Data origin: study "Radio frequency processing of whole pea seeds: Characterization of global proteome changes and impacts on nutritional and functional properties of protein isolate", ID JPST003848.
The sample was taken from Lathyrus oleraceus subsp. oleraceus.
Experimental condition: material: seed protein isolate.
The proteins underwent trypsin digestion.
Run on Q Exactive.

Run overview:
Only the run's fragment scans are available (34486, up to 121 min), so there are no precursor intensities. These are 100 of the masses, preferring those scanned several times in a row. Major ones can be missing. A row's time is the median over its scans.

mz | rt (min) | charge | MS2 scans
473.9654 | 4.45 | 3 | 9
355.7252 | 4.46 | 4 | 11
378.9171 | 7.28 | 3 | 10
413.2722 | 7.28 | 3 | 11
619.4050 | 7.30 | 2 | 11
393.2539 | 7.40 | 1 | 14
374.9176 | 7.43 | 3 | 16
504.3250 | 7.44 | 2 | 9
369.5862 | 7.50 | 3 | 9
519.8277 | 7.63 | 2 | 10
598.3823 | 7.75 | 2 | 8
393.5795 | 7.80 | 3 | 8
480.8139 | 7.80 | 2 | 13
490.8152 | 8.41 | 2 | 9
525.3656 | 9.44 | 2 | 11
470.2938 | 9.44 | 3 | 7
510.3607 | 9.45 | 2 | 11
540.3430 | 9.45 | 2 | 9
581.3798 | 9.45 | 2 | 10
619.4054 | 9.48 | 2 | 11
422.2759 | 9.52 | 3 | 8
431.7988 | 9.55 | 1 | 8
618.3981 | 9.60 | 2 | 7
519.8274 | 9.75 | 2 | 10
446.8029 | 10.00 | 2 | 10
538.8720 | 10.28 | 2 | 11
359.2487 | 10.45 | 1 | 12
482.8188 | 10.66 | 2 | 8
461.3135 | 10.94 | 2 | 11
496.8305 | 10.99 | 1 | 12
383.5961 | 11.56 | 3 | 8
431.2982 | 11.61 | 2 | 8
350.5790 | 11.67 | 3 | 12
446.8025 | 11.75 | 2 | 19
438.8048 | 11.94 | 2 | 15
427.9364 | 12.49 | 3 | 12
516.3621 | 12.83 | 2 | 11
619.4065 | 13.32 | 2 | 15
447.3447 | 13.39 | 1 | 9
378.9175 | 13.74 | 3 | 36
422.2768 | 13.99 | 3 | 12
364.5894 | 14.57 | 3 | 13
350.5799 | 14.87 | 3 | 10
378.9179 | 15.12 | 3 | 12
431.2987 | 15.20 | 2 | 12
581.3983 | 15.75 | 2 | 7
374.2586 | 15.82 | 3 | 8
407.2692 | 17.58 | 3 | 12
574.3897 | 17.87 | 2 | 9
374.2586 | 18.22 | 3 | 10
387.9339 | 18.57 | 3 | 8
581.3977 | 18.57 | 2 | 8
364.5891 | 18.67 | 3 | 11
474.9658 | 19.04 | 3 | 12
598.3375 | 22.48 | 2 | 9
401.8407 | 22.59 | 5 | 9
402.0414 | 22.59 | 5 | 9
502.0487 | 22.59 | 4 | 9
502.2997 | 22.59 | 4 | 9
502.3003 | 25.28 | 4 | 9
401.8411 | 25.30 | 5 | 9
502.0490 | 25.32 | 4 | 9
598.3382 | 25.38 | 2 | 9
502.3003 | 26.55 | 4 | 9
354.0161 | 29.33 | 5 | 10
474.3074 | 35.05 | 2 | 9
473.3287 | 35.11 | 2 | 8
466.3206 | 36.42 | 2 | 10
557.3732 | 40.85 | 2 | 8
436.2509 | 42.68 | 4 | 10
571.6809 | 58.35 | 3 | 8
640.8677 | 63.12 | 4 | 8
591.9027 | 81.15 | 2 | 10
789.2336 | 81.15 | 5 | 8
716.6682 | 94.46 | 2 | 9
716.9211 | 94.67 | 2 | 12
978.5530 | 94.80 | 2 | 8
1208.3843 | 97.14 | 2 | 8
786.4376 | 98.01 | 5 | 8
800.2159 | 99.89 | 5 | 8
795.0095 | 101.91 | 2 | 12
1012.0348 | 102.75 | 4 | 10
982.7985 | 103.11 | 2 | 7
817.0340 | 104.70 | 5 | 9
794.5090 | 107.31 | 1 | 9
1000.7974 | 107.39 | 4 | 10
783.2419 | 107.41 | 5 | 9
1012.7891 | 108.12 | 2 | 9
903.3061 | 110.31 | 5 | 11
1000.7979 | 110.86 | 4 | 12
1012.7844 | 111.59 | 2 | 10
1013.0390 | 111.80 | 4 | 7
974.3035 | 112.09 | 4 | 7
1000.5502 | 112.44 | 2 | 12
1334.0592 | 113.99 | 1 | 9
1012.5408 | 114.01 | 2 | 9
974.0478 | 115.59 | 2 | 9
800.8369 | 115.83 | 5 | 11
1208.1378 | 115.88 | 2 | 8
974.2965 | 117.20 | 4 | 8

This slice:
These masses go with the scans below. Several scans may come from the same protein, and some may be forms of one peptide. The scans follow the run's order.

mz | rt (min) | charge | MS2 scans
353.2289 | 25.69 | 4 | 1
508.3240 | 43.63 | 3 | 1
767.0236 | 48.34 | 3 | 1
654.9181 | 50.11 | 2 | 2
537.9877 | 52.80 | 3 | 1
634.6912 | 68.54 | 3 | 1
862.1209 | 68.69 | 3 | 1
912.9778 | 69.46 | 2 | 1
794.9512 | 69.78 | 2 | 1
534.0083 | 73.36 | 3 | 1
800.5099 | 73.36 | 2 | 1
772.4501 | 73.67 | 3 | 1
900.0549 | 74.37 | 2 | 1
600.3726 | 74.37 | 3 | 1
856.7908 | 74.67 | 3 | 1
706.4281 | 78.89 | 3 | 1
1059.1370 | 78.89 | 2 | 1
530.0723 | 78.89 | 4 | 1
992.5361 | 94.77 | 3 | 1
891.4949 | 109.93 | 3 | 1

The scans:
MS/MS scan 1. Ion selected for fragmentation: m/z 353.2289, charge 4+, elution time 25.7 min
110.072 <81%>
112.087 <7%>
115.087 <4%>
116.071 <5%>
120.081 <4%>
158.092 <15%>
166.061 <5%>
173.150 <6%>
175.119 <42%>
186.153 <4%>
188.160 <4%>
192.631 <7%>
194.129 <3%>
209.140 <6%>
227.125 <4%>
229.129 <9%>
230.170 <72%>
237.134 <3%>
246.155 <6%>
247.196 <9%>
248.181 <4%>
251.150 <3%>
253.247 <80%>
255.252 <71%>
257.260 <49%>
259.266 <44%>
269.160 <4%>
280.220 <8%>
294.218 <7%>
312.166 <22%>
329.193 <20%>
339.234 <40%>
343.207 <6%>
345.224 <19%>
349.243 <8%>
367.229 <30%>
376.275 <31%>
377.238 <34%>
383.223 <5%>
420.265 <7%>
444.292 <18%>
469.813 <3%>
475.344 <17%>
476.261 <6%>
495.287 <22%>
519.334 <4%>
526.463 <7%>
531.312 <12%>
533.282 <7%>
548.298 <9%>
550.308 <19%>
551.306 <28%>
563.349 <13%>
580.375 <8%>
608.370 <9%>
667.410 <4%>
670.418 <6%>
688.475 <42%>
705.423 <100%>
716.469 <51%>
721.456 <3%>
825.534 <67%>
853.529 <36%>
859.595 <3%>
Putative IDs:
- (+229.16)-K(+229.16)EHLVVAR (confidence 0.99)
Peak labels: 110.072 imm. H | 112.087 imm. R-NH3 | 158.092 y1-NH3 | 175.119 y1 | 229.129 y2-NH3 | 230.170 cleaved tag | 246.155 y2 | 294.218 b1²⁺ | 345.224 y3 | 444.292 y4 | 688.475 a2 | 716.469 b2 | 825.534 a3 | 853.529 b3

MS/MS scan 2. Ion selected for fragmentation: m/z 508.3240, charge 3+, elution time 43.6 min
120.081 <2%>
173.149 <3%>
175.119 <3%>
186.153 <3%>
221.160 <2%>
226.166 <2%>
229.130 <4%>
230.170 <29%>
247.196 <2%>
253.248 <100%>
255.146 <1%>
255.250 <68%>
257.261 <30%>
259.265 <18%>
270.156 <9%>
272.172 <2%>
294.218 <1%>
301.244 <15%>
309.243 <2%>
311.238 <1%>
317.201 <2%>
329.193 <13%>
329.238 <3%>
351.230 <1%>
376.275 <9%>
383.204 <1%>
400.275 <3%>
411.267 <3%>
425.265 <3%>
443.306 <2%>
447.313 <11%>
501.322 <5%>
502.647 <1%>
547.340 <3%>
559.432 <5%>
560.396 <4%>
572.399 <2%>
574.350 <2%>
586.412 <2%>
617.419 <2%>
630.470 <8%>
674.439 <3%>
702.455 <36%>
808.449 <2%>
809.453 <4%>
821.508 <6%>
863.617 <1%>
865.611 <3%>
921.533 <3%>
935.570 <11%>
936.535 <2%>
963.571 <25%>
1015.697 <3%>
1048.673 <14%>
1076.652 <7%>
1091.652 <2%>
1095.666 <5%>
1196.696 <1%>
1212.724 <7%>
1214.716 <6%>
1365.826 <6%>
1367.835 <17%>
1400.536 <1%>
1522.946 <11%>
Putative IDs:
- (+229.16)-K(+229.16)DFNLAK(+229.16) (confidence 0.98)
Peak labels: 120.081 imm. F | 230.170 cleaved tag | 294.218 b1²⁺ | 376.275 y1 | 425.265 b3²⁺ | 447.313 y2 | 502.647 parent-NH3³⁺ | 559.432 a1 | 560.396 y3 | 574.350 b6²⁺ | 674.439 y4 | 702.455 b2 | 821.508 y5 | 935.570 a4 | 936.535 y6 | 963.571 b4 | 1076.652 b5 | 1522.946 parent

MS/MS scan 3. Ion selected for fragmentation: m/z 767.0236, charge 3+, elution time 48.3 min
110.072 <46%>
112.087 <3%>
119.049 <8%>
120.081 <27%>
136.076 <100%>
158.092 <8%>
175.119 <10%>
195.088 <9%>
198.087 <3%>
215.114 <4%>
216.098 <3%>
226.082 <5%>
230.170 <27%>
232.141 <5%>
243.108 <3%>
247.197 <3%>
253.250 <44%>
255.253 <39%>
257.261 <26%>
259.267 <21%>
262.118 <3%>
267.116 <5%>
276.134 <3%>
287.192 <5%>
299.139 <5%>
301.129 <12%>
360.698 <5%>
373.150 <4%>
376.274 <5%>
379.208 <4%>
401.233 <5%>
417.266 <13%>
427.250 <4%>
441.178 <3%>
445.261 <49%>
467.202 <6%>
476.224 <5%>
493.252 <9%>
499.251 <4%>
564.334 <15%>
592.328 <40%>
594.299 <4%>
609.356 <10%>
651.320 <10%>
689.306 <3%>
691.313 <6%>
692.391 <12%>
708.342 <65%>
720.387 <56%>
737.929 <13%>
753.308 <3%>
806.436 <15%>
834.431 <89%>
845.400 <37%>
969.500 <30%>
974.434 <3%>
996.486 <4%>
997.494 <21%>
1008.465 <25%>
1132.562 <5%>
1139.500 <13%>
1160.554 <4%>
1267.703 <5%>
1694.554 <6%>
Putative IDs:
- (+229.16)-GGTFQNYYMYHGGTNFGR (confidence 0.99)
Peak labels: 110.072 imm. H | 112.087 imm. R-NH3 | 120.081 imm. F | 136.076 imm. Y | 158.092 y1-NH3 | 175.119 y1 | 195.088 internal-HG | 198.087 internal-TN-H2O | 215.114 y2-NH3 | 216.098 internal-TN | 230.170 cleaved tag | 232.141 y2 | 243.108 internal-QN | 262.118 internal-NF | 276.134 internal-FQ | 287.192 b1 | 301.129 internal-YH | 379.208 y3 | 417.266 a3 | 427.250 b3-H2O | 441.178 internal-NYY | 445.261 b3 | 476.224 y4-NH3 | 493.252 y4 | 564.334 a4 | 592.328 b4 | 594.299 y5 | 651.320 y6 | 691.313 y7-NH3 | 692.391 a5 | 708.342 y7 | 720.387 b5 | 806.436 a6 | 834.431 b6 | 845.400 y8 | 969.500 a7 | 997.494 b7 | 1008.465 y9 | 1132.562 a8 | 1139.500 y10 | 1160.554 b8

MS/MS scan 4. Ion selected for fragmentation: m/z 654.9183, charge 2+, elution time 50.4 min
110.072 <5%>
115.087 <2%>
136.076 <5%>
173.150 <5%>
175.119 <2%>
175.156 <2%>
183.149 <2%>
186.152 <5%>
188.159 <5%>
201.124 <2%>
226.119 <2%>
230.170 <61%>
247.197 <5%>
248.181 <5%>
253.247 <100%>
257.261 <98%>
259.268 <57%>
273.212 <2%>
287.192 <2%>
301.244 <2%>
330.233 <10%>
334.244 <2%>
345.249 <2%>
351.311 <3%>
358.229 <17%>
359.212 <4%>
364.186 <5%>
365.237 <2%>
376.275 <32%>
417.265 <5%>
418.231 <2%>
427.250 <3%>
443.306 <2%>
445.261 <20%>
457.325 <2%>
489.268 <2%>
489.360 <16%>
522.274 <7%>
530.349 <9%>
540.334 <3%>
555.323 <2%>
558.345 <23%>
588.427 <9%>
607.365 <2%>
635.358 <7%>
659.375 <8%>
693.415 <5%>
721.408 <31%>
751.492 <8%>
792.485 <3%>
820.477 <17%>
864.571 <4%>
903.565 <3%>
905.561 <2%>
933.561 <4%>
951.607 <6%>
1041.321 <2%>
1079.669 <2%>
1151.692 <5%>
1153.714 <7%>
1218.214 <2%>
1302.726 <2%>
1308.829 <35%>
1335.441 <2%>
Putative IDs:
- (+229.16)-QSLYVIK(+229.16) (confidence 0.99)
Peak labels: 136.076 imm. Y | 230.170 cleaved tag | 330.233 a1 | 358.229 b1 | 364.186 internal-SLY | 376.275 y1 | 417.265 a2 | 427.250 b2-H2O | 445.261 b2 | 489.360 y2 | 530.349 a3 | 540.334 b3-H2O | 558.345 b3 | 588.427 y3 | 693.415 a4 | 721.408 b4 | 751.492 y4 | 792.485 a5 | 820.477 b5 | 864.571 y5 | 905.561 a6 | 933.561 b6 | 951.607 y6 | 1308.829 parent

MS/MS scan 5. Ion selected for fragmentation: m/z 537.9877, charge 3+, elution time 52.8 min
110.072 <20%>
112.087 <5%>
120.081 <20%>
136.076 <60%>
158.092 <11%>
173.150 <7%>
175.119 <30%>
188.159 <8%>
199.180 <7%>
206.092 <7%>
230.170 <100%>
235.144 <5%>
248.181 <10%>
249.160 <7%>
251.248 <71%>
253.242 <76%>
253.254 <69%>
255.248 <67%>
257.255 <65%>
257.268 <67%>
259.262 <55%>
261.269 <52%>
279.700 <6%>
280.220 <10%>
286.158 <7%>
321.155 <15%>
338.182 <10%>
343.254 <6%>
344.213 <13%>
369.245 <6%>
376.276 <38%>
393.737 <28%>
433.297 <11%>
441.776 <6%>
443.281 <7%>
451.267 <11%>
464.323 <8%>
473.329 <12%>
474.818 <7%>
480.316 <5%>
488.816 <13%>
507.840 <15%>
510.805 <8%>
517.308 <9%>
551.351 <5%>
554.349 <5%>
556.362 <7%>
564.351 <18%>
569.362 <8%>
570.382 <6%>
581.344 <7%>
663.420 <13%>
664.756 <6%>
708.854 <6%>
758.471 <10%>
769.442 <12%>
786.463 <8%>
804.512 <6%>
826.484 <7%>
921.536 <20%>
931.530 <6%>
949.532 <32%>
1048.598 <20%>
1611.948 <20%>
Putative IDs:
- (+229.16)-NVPYVFVTSK(+229.16) (confidence 0.95)
Peak labels: 120.081 imm. F | 136.076 imm. Y | 230.170 cleaved tag | 344.213 b1 | 376.276 y1 | 443.281 b2 | 564.351 y3 | 663.420 y4 | 921.536 a6 | 931.530 b6-H2O | 949.532 b6 | 1048.598 b7 | 1611.948 parent

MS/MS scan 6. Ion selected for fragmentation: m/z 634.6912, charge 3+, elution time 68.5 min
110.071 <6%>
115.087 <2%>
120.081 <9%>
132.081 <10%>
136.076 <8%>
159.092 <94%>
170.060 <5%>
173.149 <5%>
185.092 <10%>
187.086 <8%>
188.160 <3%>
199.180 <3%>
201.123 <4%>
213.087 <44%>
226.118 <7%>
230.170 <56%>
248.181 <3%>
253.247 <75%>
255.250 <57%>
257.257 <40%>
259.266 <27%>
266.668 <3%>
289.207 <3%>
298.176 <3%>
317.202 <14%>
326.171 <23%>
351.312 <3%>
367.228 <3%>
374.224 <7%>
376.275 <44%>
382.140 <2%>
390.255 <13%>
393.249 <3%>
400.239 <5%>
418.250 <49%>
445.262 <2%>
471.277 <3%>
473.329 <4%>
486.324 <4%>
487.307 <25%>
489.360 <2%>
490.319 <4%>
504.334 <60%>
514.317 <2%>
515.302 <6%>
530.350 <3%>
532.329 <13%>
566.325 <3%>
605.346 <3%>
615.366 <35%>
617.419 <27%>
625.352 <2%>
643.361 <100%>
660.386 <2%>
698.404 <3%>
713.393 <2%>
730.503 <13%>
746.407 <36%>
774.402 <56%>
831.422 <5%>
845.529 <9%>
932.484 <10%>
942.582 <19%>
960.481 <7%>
Putative IDs:
- (+229.16)-STPQMWPDLIQK(+229.16) (confidence 0.99)
Peak labels: 159.092 imm. W | 185.092 internal-PD-CO | 213.087 internal-PD | 226.118 internal-PQ | 230.170 cleaved tag | 289.207 a1 | 317.202 b1 | 326.171 internal-PDL | 376.275 y1 | 390.255 a2 | 400.239 b2-H2O | 418.250 b2 | 486.324 y2-H2O | 487.307 a3 | 504.334 y2 | 515.302 b3 | 615.366 a4 | 617.419 y3 | 625.352 b4-H2O | 643.361 b4 | 730.503 y4 | 746.407 a5 | 774.402 b5 | 845.529 y5 | 932.484 a6 | 942.582 y6 | 960.481 b6

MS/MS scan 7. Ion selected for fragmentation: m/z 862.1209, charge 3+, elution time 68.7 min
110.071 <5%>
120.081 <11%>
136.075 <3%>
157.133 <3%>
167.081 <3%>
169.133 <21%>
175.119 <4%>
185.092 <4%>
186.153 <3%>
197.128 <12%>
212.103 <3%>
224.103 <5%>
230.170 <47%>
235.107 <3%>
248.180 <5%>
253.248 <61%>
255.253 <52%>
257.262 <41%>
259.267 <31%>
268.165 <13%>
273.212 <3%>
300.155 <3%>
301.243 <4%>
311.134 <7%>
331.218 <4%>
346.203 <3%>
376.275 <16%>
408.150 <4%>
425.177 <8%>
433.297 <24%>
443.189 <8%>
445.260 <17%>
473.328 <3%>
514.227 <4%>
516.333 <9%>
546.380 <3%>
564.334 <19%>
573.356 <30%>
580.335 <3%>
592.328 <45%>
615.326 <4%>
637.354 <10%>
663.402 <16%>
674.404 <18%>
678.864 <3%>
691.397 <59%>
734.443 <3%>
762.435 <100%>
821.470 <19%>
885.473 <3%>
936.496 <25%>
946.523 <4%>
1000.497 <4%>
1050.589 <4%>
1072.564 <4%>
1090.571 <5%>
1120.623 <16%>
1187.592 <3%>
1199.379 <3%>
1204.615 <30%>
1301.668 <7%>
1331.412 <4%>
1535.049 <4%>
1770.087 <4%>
Putative IDs:
- (+229.16)-TNFVAPSGSNPVAIDFTGM(+15.99)GK(+229.16) (confidence 0.99)
Peak labels: 120.081 imm. F | 167.081 internal-PS-H2O | 169.133 internal-PV-CO | 185.092 internal-PS | 197.128 internal-PV | 212.103 internal-NP | 230.170 cleaved tag | 268.165 internal-VAP | 300.155 internal-AID | 331.218 b1 | 376.275 y1 | 433.297 y2 | 443.189 internal-PSGSN | 445.260 b2 | 516.333 y3-CH4SO | 564.334 a3 | 573.356 y4-CH4SO | 580.335 y3 | 592.328 b3 | 637.354 y4 | 663.402 a4 | 674.404 y5-CH4SO | 691.397 b4 | 734.443 a5 | 762.435 b5 | 821.470 y6-CH4SO | 885.473 y6 | 936.496 y7-CH4SO | 946.523 b7 | 1000.497 y7 | 1072.564 b9-H2O | 1090.571 b9 | 1120.623 y9-CH4SO | 1187.592 b10-NH3 | 1204.615 b10 | 1301.668 b11

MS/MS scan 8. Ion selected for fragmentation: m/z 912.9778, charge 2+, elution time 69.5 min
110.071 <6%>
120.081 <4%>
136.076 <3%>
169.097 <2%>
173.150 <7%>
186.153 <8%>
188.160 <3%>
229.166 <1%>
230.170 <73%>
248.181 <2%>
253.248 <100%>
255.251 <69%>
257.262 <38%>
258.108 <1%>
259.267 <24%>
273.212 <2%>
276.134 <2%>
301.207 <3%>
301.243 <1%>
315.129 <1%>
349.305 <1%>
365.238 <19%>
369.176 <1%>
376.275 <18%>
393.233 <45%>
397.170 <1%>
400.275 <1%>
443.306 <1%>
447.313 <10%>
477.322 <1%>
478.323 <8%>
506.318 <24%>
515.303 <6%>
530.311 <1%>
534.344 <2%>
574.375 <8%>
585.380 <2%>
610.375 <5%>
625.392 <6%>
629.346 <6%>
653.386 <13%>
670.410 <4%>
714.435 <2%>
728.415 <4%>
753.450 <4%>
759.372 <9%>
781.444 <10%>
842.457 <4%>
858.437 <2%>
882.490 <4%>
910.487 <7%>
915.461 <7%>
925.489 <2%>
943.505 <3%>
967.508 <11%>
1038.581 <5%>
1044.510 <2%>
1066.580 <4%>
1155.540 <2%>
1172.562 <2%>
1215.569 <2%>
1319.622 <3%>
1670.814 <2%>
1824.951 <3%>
Putative IDs:
- [+229.1629]-YLFQEGVC[+45.9877]YAK[+229.1629] (confidence 0.90)
Peak labels: 120.081 imm. F | 136.076 imm. Y | 230.170 cleaved tag | 315.129 internal-QEG | 365.238 a1 | 376.275 y1 | 393.233 b1 | 447.313 y2 | 478.323 a2 | 506.318 b2 | 610.375 y3 | 625.392 a3 | 653.386 b3 | 753.450 a4 | 759.372 y4 | 781.444 b4 | 858.437 y5 | 882.490 a5 | 910.487 b5 | 915.461 y6 | 967.508 b6 | 1038.581 a7 | 1044.510 y7 | 1066.580 b7 | 1155.540 y8-NH3 | 1172.562 y8 | 1215.569 b8 | 1319.622 y9 | 1824.951 parent
Apparently also in the isolation window: (+229.16)-AVDNVNTIIAPALIGK(+229.16)DPTK(+229.16)/3 at m/z 913.22, with 400.275 b2 | 477.322 y2 | 515.303 b3 | 574.375 y3 | 629.346 b4 | 728.415 b5 | 842.457 b6 | 943.505 b7

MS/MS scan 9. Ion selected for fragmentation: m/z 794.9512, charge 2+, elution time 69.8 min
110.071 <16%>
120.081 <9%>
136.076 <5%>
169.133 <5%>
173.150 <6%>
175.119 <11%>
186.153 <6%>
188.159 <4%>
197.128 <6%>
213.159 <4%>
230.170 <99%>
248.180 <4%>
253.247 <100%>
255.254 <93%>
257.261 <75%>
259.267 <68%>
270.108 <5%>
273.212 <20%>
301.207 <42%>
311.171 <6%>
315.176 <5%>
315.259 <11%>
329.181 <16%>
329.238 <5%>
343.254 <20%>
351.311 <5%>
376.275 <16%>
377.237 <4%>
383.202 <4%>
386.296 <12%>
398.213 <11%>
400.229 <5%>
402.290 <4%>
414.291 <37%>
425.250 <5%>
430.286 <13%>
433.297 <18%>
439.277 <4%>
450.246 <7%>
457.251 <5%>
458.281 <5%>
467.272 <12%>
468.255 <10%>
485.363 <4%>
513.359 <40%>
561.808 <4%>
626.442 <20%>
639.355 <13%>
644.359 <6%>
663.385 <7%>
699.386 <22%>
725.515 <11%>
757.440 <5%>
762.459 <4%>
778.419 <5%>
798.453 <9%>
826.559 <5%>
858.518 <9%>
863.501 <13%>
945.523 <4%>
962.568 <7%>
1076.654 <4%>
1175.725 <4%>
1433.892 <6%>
Putative IDs: unidentified
Several fragments fit a peptide of similar m/z: (+229.16)-AIVIVTVTEGK(+229.16)/2 at m/z 794.51, with 376.275 y1 | 414.291 b2 | 433.297 y2 | 513.359 b3 | 626.442 b4 | 663.385 y4 | 725.515 b5 | 762.459 y5 | 826.559 b6 | 863.501 y6 | 962.568 y7

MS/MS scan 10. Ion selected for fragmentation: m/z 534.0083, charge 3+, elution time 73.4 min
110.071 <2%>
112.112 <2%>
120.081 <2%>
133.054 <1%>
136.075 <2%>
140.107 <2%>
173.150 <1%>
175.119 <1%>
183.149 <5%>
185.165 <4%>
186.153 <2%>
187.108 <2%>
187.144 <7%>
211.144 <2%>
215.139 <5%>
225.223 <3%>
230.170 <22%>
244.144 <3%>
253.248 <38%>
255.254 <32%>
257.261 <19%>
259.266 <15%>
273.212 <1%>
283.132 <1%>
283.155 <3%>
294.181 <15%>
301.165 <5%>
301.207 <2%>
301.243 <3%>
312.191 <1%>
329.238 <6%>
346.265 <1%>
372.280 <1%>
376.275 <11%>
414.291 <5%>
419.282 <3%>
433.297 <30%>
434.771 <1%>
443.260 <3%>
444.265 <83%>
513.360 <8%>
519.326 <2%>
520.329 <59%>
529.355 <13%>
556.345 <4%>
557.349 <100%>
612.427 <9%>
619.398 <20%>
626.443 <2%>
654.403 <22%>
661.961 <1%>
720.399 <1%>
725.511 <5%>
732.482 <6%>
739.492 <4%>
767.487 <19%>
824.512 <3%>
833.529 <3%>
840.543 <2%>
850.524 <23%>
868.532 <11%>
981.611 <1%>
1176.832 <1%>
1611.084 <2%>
Putative IDs:
- (+229.16)-VDIPITLVSGK(+229.16) (confidence 0.99)
Peak labels: 183.149 internal-IP-CO | 187.108 internal-VS | 187.144 internal-IT-CO | 211.144 internal-IP | 215.139 internal-IT | 230.170 cleaved tag | 294.181 internal-PIT-H2O | 301.243 a1 | 312.191 internal-PIT | 329.238 b1 | 376.275 y1 | 433.297 y2 | 444.265 b2 | 520.329 y3 | 529.355 a3 | 557.349 b3 | 619.398 y4 | 654.403 b4 | 732.482 y5 | 739.492 a5 | 767.487 b5 | 833.529 y6 | 840.543 a6 | 850.524 b6-H2O | 868.532 b6 | 981.611 b7

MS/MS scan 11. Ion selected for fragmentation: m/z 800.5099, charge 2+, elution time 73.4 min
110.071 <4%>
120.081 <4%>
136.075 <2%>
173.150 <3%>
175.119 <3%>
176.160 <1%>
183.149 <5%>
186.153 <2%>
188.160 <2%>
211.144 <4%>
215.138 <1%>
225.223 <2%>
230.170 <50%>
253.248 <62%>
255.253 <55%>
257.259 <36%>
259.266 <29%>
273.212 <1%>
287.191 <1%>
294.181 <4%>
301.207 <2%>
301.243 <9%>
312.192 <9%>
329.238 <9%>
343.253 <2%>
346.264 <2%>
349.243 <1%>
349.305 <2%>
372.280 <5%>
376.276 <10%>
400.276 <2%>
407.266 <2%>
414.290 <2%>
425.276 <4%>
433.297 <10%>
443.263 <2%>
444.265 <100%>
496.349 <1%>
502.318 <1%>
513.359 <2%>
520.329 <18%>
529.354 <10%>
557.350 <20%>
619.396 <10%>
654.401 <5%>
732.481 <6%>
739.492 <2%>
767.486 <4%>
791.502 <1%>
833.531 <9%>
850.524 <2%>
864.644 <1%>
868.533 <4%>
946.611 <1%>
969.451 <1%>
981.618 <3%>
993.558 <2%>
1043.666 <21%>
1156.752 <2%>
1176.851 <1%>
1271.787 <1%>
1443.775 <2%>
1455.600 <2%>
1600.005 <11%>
The same neutral mass as scan 10, at another charge and at about the same time. The peaks in common include scan 10's b6, b7, y1, y2, y3, y4, y5 and y6.
Putative IDs:
- (+229.16)-VDIPITLVSGK(+229.16) (confidence 0.99)
Peak labels: 183.149 internal-IP-CO | 211.144 internal-IP | 215.138 internal-IT | 230.170 cleaved tag | 294.181 internal-PIT-H2O | 301.243 a1 | 312.192 internal-PIT | 329.238 b1 | 376.276 y1 | 425.276 internal-IPIT | 433.297 y2 | 444.265 b2 | 502.318 y3-H2O | 520.329 y3 | 529.354 a3 | 557.350 b3 | 619.396 y4 | 654.401 b4 | 732.481 y5 | 739.492 a5 | 767.486 b5 | 791.502 parent-H2O²⁺ | 833.531 y6 | 850.524 b6-H2O | 868.533 b6 | 946.611 y7 | 981.618 b7 | 1043.666 y8 | 1156.752 y9 | 1271.787 y10 | 1600.005 parent

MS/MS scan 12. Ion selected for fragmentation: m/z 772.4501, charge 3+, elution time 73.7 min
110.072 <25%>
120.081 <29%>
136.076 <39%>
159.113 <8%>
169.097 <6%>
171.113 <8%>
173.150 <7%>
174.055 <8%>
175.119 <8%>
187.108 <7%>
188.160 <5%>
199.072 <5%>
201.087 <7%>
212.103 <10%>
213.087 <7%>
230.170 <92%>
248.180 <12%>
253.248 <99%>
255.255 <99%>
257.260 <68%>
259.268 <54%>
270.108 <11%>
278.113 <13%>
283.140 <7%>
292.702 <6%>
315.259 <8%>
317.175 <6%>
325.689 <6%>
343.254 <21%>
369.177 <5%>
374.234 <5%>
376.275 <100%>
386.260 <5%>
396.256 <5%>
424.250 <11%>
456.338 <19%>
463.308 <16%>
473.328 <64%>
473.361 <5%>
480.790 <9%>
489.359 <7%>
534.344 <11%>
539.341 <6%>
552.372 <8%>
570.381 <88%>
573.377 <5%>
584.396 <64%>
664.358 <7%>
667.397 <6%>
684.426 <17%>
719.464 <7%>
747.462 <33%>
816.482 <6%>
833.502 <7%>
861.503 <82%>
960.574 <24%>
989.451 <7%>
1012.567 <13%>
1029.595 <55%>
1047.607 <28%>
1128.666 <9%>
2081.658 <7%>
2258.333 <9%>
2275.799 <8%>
Putative IDs:
- (+229.16)-LLQYNVSVAESVVNPPK(+229.16) (confidence 0.99)
Peak labels: 136.076 imm. Y | 159.113 internal-VS-CO | 169.097 internal-VS-H2O | 171.113 internal-VA | 187.108 internal-VS | 201.087 internal-AE | 212.103 internal-NP | 230.170 cleaved tag | 278.113 internal-YN | 315.259 a1 | 343.254 b1 | 376.275 y1 | 456.338 b2 | 473.328 y2 | 552.372 y3-H2O | 570.381 y3 | 584.396 b3 | 667.397 y4-NH3 | 684.426 y4 | 719.464 a4 | 747.462 b4 | 833.502 a5 | 861.503 b5 | 960.574 b6 | 1029.595 b7-H2O | 1047.607 b7 | 1128.666 b8-H2O

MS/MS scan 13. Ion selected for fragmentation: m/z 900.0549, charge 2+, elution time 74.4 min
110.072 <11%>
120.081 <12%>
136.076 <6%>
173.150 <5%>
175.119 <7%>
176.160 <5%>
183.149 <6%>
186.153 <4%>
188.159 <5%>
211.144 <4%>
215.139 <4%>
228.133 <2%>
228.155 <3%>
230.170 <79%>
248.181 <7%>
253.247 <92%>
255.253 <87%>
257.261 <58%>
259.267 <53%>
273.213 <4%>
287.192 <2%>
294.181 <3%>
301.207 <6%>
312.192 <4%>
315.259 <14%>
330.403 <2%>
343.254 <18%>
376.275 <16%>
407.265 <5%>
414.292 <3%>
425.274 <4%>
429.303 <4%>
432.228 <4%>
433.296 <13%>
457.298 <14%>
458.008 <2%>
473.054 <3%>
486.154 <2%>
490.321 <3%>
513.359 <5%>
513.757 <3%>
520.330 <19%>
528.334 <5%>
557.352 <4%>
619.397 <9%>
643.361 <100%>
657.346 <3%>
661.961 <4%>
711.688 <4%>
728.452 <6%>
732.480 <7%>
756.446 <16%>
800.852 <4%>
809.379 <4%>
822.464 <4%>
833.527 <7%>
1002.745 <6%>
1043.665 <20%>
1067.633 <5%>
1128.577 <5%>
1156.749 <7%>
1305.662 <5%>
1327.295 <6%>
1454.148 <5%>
Putative IDs:
- (+229.16)-LNADIPITLVSGK(+229.16) (confidence 0.99)
Peak labels: 230.170 cleaved tag | 294.181 internal-PIT-H2O | 312.192 internal-PIT | 315.259 a1 | 343.254 b1 | 376.275 y1 | 425.274 internal-IPIT | 429.303 a2 | 433.296 y2 | 457.298 b2 | 520.330 y3 | 528.334 b3 | 619.397 y4 | 643.361 b4 | 728.452 a5 | 732.480 y5 | 756.446 b5 | 833.527 y6 | 1043.665 y8 | 1067.633 b8 | 1156.749 y9

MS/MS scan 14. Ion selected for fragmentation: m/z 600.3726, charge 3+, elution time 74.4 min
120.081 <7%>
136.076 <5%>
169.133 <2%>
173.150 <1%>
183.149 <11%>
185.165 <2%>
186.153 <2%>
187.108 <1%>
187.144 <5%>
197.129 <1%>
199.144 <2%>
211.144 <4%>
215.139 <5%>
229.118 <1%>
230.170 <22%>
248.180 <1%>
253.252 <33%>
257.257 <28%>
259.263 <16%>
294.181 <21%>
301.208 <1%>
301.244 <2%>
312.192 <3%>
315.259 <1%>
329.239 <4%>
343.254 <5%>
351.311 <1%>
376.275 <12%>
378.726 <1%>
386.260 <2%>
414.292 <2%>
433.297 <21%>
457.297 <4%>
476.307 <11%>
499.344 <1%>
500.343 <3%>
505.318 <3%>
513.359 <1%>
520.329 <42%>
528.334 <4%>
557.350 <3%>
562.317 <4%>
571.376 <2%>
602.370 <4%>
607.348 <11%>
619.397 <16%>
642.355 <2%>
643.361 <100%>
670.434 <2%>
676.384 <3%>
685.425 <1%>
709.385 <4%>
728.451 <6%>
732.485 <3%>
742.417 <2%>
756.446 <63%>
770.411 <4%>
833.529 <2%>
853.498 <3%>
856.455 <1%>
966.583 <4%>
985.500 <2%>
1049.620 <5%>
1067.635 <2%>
The same neutral mass as scan 13, at another charge and at about the same time. Shared peaks include that scan's b5, b8, y1, y2, y3, y4, y5 and y6.
Putative IDs:
- (+229.16)-LNADIPITLVSGK(+229.16) (confidence 0.99)
Peak labels: 183.149 internal-IP-CO | 187.108 internal-VS | 187.144 internal-IT-CO | 197.129 internal-IT-H2O | 211.144 internal-IP | 215.139 internal-IT | 229.118 internal-DI | 230.170 cleaved tag | 294.181 internal-PIT-H2O | 312.192 internal-PIT | 315.259 a1 | 343.254 b1 | 376.275 y1 | 433.297 y2 | 457.297 b2 | 500.343 a3 | 520.329 y3 | 528.334 b3 | 602.370 y4-NH3 | 619.397 y4 | 643.361 b4 | 728.451 a5 | 732.485 y5 | 756.446 b5 | 833.529 y6 | 853.498 b6 | 966.583 b7 | 1049.620 b8-H2O | 1067.635 b8

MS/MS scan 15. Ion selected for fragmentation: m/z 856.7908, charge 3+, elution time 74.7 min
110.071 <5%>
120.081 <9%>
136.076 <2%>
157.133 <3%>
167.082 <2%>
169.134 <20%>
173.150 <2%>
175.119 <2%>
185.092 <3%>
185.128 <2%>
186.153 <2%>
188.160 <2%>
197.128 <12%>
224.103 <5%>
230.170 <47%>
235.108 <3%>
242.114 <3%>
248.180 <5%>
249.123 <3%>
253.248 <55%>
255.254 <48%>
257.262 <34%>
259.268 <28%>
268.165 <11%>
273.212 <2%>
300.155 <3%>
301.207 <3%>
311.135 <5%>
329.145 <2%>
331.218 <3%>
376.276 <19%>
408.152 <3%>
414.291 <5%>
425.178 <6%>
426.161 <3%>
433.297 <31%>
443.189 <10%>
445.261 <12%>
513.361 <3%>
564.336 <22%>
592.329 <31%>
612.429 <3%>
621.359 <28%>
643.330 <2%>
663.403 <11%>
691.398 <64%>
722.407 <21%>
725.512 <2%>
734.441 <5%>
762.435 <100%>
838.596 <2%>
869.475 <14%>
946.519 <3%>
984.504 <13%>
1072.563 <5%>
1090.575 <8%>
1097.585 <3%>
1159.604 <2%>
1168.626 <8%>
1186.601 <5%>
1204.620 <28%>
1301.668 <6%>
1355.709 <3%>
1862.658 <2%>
Against scan 7, this peptide measures about 15.99 Da lighter. Recurring here: scan 7's b4, b5, b7, b9, b10, b11, y1 and y2. Shifted by that mass: scan 7's y3 to 564.336, y4 to 621.359, y6 to 869.475, y7 to 984.504.
Putative IDs:
- (+229.16)-TNFVAPSGSNPVAIDFTGMGK(+229.16) (confidence 0.99)
Peak labels: 120.081 imm. F | 157.133 internal-AI-CO | 167.082 internal-PS-H2O | 169.134 internal-PV-CO | 185.092 internal-PS | 185.128 internal-AI | 197.128 internal-PV | 224.103 internal-PSG-H2O | 230.170 cleaved tag | 242.114 internal-PSG | 249.123 internal-FT | 268.165 internal-VAP | 300.155 internal-AID | 329.145 internal-PSGS | 331.218 b1 | 376.276 y1 | 433.297 y2 | 443.189 internal-PSGSN | 445.261 b2 | 564.336 y3 | 592.329 b3 | 621.359 y4 | 663.403 a4 | 691.398 b4 | 722.407 y5 | 734.441 a5 | 762.435 b5 | 869.475 y6 | 946.519 b7 | 984.504 y7 | 1072.563 b9-H2O | 1090.575 b9 | 1097.585 y8 | 1168.626 y9 | 1186.601 b10-H2O | 1204.620 b10 | 1301.668 b11

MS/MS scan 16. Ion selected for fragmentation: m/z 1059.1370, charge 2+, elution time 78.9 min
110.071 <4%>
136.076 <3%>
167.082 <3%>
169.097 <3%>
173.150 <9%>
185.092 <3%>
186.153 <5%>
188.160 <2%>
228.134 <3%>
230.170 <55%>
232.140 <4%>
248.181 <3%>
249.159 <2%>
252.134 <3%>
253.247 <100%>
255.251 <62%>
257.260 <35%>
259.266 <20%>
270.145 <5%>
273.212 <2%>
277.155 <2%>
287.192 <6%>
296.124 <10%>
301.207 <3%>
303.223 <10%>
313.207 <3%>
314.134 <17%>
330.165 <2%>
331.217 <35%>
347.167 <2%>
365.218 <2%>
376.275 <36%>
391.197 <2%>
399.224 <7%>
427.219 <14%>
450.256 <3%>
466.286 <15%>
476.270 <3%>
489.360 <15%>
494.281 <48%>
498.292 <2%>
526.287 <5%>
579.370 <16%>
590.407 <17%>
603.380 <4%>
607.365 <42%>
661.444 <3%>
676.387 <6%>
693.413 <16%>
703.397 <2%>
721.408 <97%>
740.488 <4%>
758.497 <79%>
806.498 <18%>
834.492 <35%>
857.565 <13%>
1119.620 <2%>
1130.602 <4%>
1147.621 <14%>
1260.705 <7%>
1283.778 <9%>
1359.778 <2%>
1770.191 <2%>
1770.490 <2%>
Putative IDs:
- (+229.16)-TYLNLPSEIVPATLK(+229.16) (confidence 0.99)
Peak labels: 136.076 imm. Y | 167.082 internal-PS-H2O | 169.097 internal-PA | 185.092 internal-PS | 228.134 internal-LN | 230.170 cleaved tag | 249.159 internal-YL-CO | 252.134 internal-PAT-H2O | 270.145 internal-PAT | 277.155 internal-YL | 296.124 internal-PSE-H2O | 303.223 a1 | 314.134 internal-PSE | 330.165 internal-SEI | 331.217 b1 | 376.275 y1 | 391.197 internal-YLN | 427.219 internal-LPSE | 466.286 a2 | 476.270 b2-H2O | 489.360 y2 | 494.281 b2 | 526.287 internal-PSEIV | 579.370 a3 | 590.407 y3 | 607.365 b3 | 661.444 y4 | 693.413 a4 | 703.397 b4-H2O | 721.408 b4 | 740.488 y5-H2O | 758.497 y5 | 806.498 a5 | 834.492 b5 | 857.565 y6 | 1119.620 a8 | 1130.602 b8-NH3 | 1147.621 b8 | 1260.705 b9 | 1283.778 y10 | 1359.778 b10

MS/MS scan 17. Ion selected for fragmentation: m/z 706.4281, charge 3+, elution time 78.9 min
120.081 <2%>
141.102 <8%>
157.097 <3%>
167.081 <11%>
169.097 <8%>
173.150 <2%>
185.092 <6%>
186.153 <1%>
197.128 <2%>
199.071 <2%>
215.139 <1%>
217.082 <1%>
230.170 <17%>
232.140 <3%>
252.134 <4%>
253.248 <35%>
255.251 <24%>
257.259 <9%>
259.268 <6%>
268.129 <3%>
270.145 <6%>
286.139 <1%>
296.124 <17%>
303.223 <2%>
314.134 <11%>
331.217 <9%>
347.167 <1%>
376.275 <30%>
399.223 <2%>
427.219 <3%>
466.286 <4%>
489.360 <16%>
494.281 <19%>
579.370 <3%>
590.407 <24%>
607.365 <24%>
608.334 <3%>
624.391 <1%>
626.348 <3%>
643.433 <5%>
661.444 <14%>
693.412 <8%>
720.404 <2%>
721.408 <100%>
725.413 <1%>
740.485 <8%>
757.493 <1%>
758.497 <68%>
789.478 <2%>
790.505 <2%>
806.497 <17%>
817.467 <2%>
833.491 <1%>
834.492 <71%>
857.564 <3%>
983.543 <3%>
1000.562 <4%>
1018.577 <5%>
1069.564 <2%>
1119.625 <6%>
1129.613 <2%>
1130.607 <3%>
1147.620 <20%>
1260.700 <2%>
The same neutral mass as scan 16, in a different charge state and at about the same time. Recurring here: scan 16's b8, b9, y1, y2, y3, y4, y5 and y6.
Putative IDs:
- (+229.16)-TYLNLPSEIVPATLK(+229.16) (confidence 0.99)
Peak labels: 141.102 internal-PA-CO | 157.097 internal-PS-CO | 167.081 internal-PS-H2O | 169.097 internal-PA | 185.092 internal-PS | 197.128 internal-VP | 199.071 internal-SE-H2O | 215.139 internal-TL | 217.082 internal-SE | 230.170 cleaved tag | 252.134 internal-PAT-H2O | 270.145 internal-PAT | 296.124 internal-PSE-H2O | 303.223 a1 | 314.134 internal-PSE | 331.217 b1 | 376.275 y1 | 427.219 internal-LPSE | 466.286 a2 | 489.360 y2 | 494.281 b2 | 579.370 a3 | 590.407 y3 | 607.365 b3 | 643.433 y4-H2O | 661.444 y4 | 693.412 a4 | 721.408 b4 | 740.485 y5-H2O | 758.497 y5 | 806.497 a5 | 817.467 b5-NH3 | 834.492 b5 | 857.564 y6 | 1000.562 b7-H2O | 1018.577 b7 | 1119.625 a8 | 1129.613 b8-H2O | 1147.620 b8 | 1260.700 b9

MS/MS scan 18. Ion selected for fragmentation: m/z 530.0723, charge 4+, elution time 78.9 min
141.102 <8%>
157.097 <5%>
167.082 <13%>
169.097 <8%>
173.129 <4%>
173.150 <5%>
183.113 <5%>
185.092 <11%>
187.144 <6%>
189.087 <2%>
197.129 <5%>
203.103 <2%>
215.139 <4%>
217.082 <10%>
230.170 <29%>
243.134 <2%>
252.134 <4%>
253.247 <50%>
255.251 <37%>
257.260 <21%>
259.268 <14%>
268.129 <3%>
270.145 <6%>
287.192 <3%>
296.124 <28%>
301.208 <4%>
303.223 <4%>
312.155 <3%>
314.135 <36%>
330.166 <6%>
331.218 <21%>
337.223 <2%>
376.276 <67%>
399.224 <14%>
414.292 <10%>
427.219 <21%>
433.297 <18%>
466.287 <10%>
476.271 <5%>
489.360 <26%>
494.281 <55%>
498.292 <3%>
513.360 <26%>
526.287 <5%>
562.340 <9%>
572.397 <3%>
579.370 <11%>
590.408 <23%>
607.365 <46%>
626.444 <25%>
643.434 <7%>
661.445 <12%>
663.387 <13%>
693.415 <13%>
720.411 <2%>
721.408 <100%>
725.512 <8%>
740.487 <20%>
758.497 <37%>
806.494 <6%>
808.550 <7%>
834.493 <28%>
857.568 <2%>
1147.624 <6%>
The same neutral mass as scan 16, in a different charge state and at about the same time. Recurring here: that scan's b5, b8, y1, y2, y3, y4, y5 and y6.
Putative IDs:
- (+229.16)-TYLNLPSEIVPATLK(+229.16) (confidence 0.99)
Peak labels: 141.102 internal-PA-CO | 157.097 internal-PS-CO | 167.082 internal-PS-H2O | 169.097 internal-PA | 185.092 internal-PS | 187.144 internal-TL-CO | 189.087 internal-SE-CO | 197.129 internal-VP | 215.139 internal-TL | 217.082 internal-SE | 230.170 cleaved tag | 243.134 internal-EI | 252.134 internal-PAT-H2O | 270.145 internal-PAT | 287.192 y3-NH3²⁺ | 296.124 internal-PSE-H2O | 303.223 a1 | 312.155 internal-SEI-H2O | 314.135 internal-PSE | 330.166 internal-SEI | 331.218 b1 | 376.276 y1 | 427.219 internal-LPSE | 466.287 a2 | 476.271 b2-H2O | 489.360 y2 | 494.281 b2 | 526.287 internal-PSEIV | 572.397 y3-H2O | 579.370 a3 | 590.408 y3 | 607.365 b3 | 643.434 y4-H2O | 661.445 y4 | 693.415 a4 | 721.408 b4 | 740.487 y5-H2O | 758.497 y5 | 806.494 a5 | 834.493 b5 | 857.568 y6 | 1147.624 b8

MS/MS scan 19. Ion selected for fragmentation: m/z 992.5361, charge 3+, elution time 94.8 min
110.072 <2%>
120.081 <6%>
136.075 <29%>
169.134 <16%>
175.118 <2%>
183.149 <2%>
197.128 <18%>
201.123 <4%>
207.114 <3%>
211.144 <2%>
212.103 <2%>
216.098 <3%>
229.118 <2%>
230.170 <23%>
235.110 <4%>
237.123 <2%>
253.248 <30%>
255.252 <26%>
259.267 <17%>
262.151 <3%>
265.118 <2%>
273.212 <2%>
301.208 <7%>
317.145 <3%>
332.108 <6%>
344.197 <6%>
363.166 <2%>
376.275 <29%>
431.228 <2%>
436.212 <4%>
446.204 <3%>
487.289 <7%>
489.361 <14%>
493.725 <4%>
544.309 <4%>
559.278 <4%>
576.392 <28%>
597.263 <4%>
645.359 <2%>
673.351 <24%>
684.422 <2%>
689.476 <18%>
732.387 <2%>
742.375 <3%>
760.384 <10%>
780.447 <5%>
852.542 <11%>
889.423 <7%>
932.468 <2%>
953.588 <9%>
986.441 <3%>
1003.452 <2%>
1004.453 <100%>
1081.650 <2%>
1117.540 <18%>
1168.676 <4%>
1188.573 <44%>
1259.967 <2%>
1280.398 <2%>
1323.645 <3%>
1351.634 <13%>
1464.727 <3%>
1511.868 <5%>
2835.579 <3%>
Putative IDs:
- (+229.16)-AWGESEDIAYLPVFSQTYLSLK(+229.16) (confidence 0.99)
Peak labels: 120.081 imm. F | 136.075 imm. Y | 169.134 internal-PV-CO | 183.149 internal-LP-CO | 197.128 internal-PV | 201.123 internal-LS | 207.114 internal-AY-CO | 211.144 internal-LP | 216.098 internal-SQ | 229.118 internal-DI | 230.170 cleaved tag | 235.110 internal-AY | 237.123 internal-TY-CO | 265.118 internal-TY | 273.212 a1 | 301.208 b1 | 317.145 internal-SQT | 332.108 internal-SED | 344.197 internal-PVF | 363.166 internal-FSQ | 376.275 y1 | 431.228 internal-PVFS | 487.289 b2 | 489.361 y2 | 544.309 b3 | 576.392 y3 | 645.359 a4 | 673.351 b4 | 689.476 y4 | 732.387 a5 | 742.375 b5-H2O | 760.384 b5 | 852.542 y5 | 889.423 b6 | 953.588 y6 | 986.441 b7-H2O | 1004.453 b7 | 1081.650 y7 | 1117.540 b8 | 1168.676 y8 | 1188.573 b9 | 1323.645 a10 | 1351.634 b10 | 1464.727 b11 | 1511.868 y11

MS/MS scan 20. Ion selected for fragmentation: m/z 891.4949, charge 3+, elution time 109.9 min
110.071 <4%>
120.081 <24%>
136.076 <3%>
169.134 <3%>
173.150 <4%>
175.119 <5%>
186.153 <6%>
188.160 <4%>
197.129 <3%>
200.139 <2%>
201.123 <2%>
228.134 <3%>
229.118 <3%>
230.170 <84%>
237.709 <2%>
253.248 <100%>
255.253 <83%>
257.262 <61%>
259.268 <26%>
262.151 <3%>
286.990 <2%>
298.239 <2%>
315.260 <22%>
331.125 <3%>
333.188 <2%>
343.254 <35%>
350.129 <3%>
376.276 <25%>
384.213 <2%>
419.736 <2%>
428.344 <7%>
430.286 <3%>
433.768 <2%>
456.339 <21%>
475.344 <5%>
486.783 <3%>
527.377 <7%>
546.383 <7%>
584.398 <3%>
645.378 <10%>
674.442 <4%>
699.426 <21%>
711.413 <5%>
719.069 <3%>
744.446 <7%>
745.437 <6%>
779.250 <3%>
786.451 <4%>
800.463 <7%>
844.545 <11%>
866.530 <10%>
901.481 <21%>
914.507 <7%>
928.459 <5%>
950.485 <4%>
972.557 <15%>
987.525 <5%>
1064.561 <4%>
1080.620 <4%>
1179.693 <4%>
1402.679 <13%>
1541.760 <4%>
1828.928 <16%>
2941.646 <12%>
Putative IDs: not identified

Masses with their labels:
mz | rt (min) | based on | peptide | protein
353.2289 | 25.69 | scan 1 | (+229.16)-K(+229.16)EHLVVAR | TOM1-like protein 2 (A0A9D5B1P8)
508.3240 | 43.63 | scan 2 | (+229.16)-K(+229.16)DFNLAK(+229.16) | 40S ribosomal protein S10-A (A0A9D4YMM7)
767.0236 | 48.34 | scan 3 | (+229.16)-GGTFQNYYMYHGGTNFGR | Beta-galactosidase (A0A9D4VVH3)
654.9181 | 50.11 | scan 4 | (+229.16)-QSLYVIK(+229.16) | TOM1-like protein 2 (A0A9D5B1P8)
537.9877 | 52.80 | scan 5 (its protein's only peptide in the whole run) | (+229.16)-NVPYVFVTSK(+229.16) | RNA binding protein snu13 (A0A9D4XCE2) (rests on one peptide)
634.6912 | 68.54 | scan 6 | (+229.16)-STPQMWPDLIQK(+229.16) | Beta-galactosidase (A0A9D4VVH3)
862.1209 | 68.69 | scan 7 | (+229.16)-TNFVAPSGSNPVAIDFTGM(+15.99)GK(+229.16) | Beta-galactosidase (A0A9D4VVH3)
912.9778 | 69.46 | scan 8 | [+229.1629]-YLFQEGVC[+45.9877]YAK[+229.1629] | 40S ribosomal protein S10-A (A0A9D4YMM7)
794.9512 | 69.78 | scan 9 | unlabelled | -
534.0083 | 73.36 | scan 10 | (+229.16)-VDIPITLVSGK(+229.16) | Beta-galactosidase (A0A9D4VVH3)
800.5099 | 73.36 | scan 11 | (+229.16)-VDIPITLVSGK(+229.16) | Beta-galactosidase (A0A9D4VVH3)
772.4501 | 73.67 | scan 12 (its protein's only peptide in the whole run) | (+229.16)-LLQYNVSVAESVVNPPK(+229.16) | Beta-adaptin-like protein (A0A9D4WKR5) (rests on one peptide)
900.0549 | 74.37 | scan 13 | (+229.16)-LNADIPITLVSGK(+229.16) | a variant or close relative of Beta-galactosidase (A0A9D4VVH3)
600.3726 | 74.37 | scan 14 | (+229.16)-LNADIPITLVSGK(+229.16) | a variant or close relative of Beta-galactosidase (A0A9D4VVH3)
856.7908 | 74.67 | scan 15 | (+229.16)-TNFVAPSGSNPVAIDFTGMGK(+229.16) | Beta-galactosidase (A0A9D4VVH3)
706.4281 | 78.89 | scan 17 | (+229.16)-TYLNLPSEIVPATLK(+229.16) | 40S ribosomal protein S10-A (A0A9D4YMM7)
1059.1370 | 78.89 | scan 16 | (+229.16)-TYLNLPSEIVPATLK(+229.16) | 40S ribosomal protein S10-A (A0A9D4YMM7)
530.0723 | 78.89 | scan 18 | (+229.16)-TYLNLPSEIVPATLK(+229.16) | 40S ribosomal protein S10-A (A0A9D4YMM7)
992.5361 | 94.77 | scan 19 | (+229.16)-AWGESEDIAYLPVFSQTYLSLK(+229.16) | TOM1-like protein 2 (A0A9D5B1P8)
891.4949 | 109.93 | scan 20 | unlabelled | -

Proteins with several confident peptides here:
- Scans 1, 4 and 19: 3 peptides of TOM1-like protein 2 (KIW84_032041, A0A9D5B1P8). These scans cover residues 144-165, 231-238 and 271-277 of its 401 residues.
- Scans 2, 8, 16, 17 and 18: 3 peptides of 40S ribosomal protein S10-A (KIW84_025367, A0A9D4YMM7). These scans cover residues 40-57 and 104-118 of its 208 residues.
- Scans 3, 6, 7, 10, 11, 13, 14 and 15: 5 peptides of Beta-galactosidase (KIW84_076119, A0A9D4VVH3) or of its close relatives.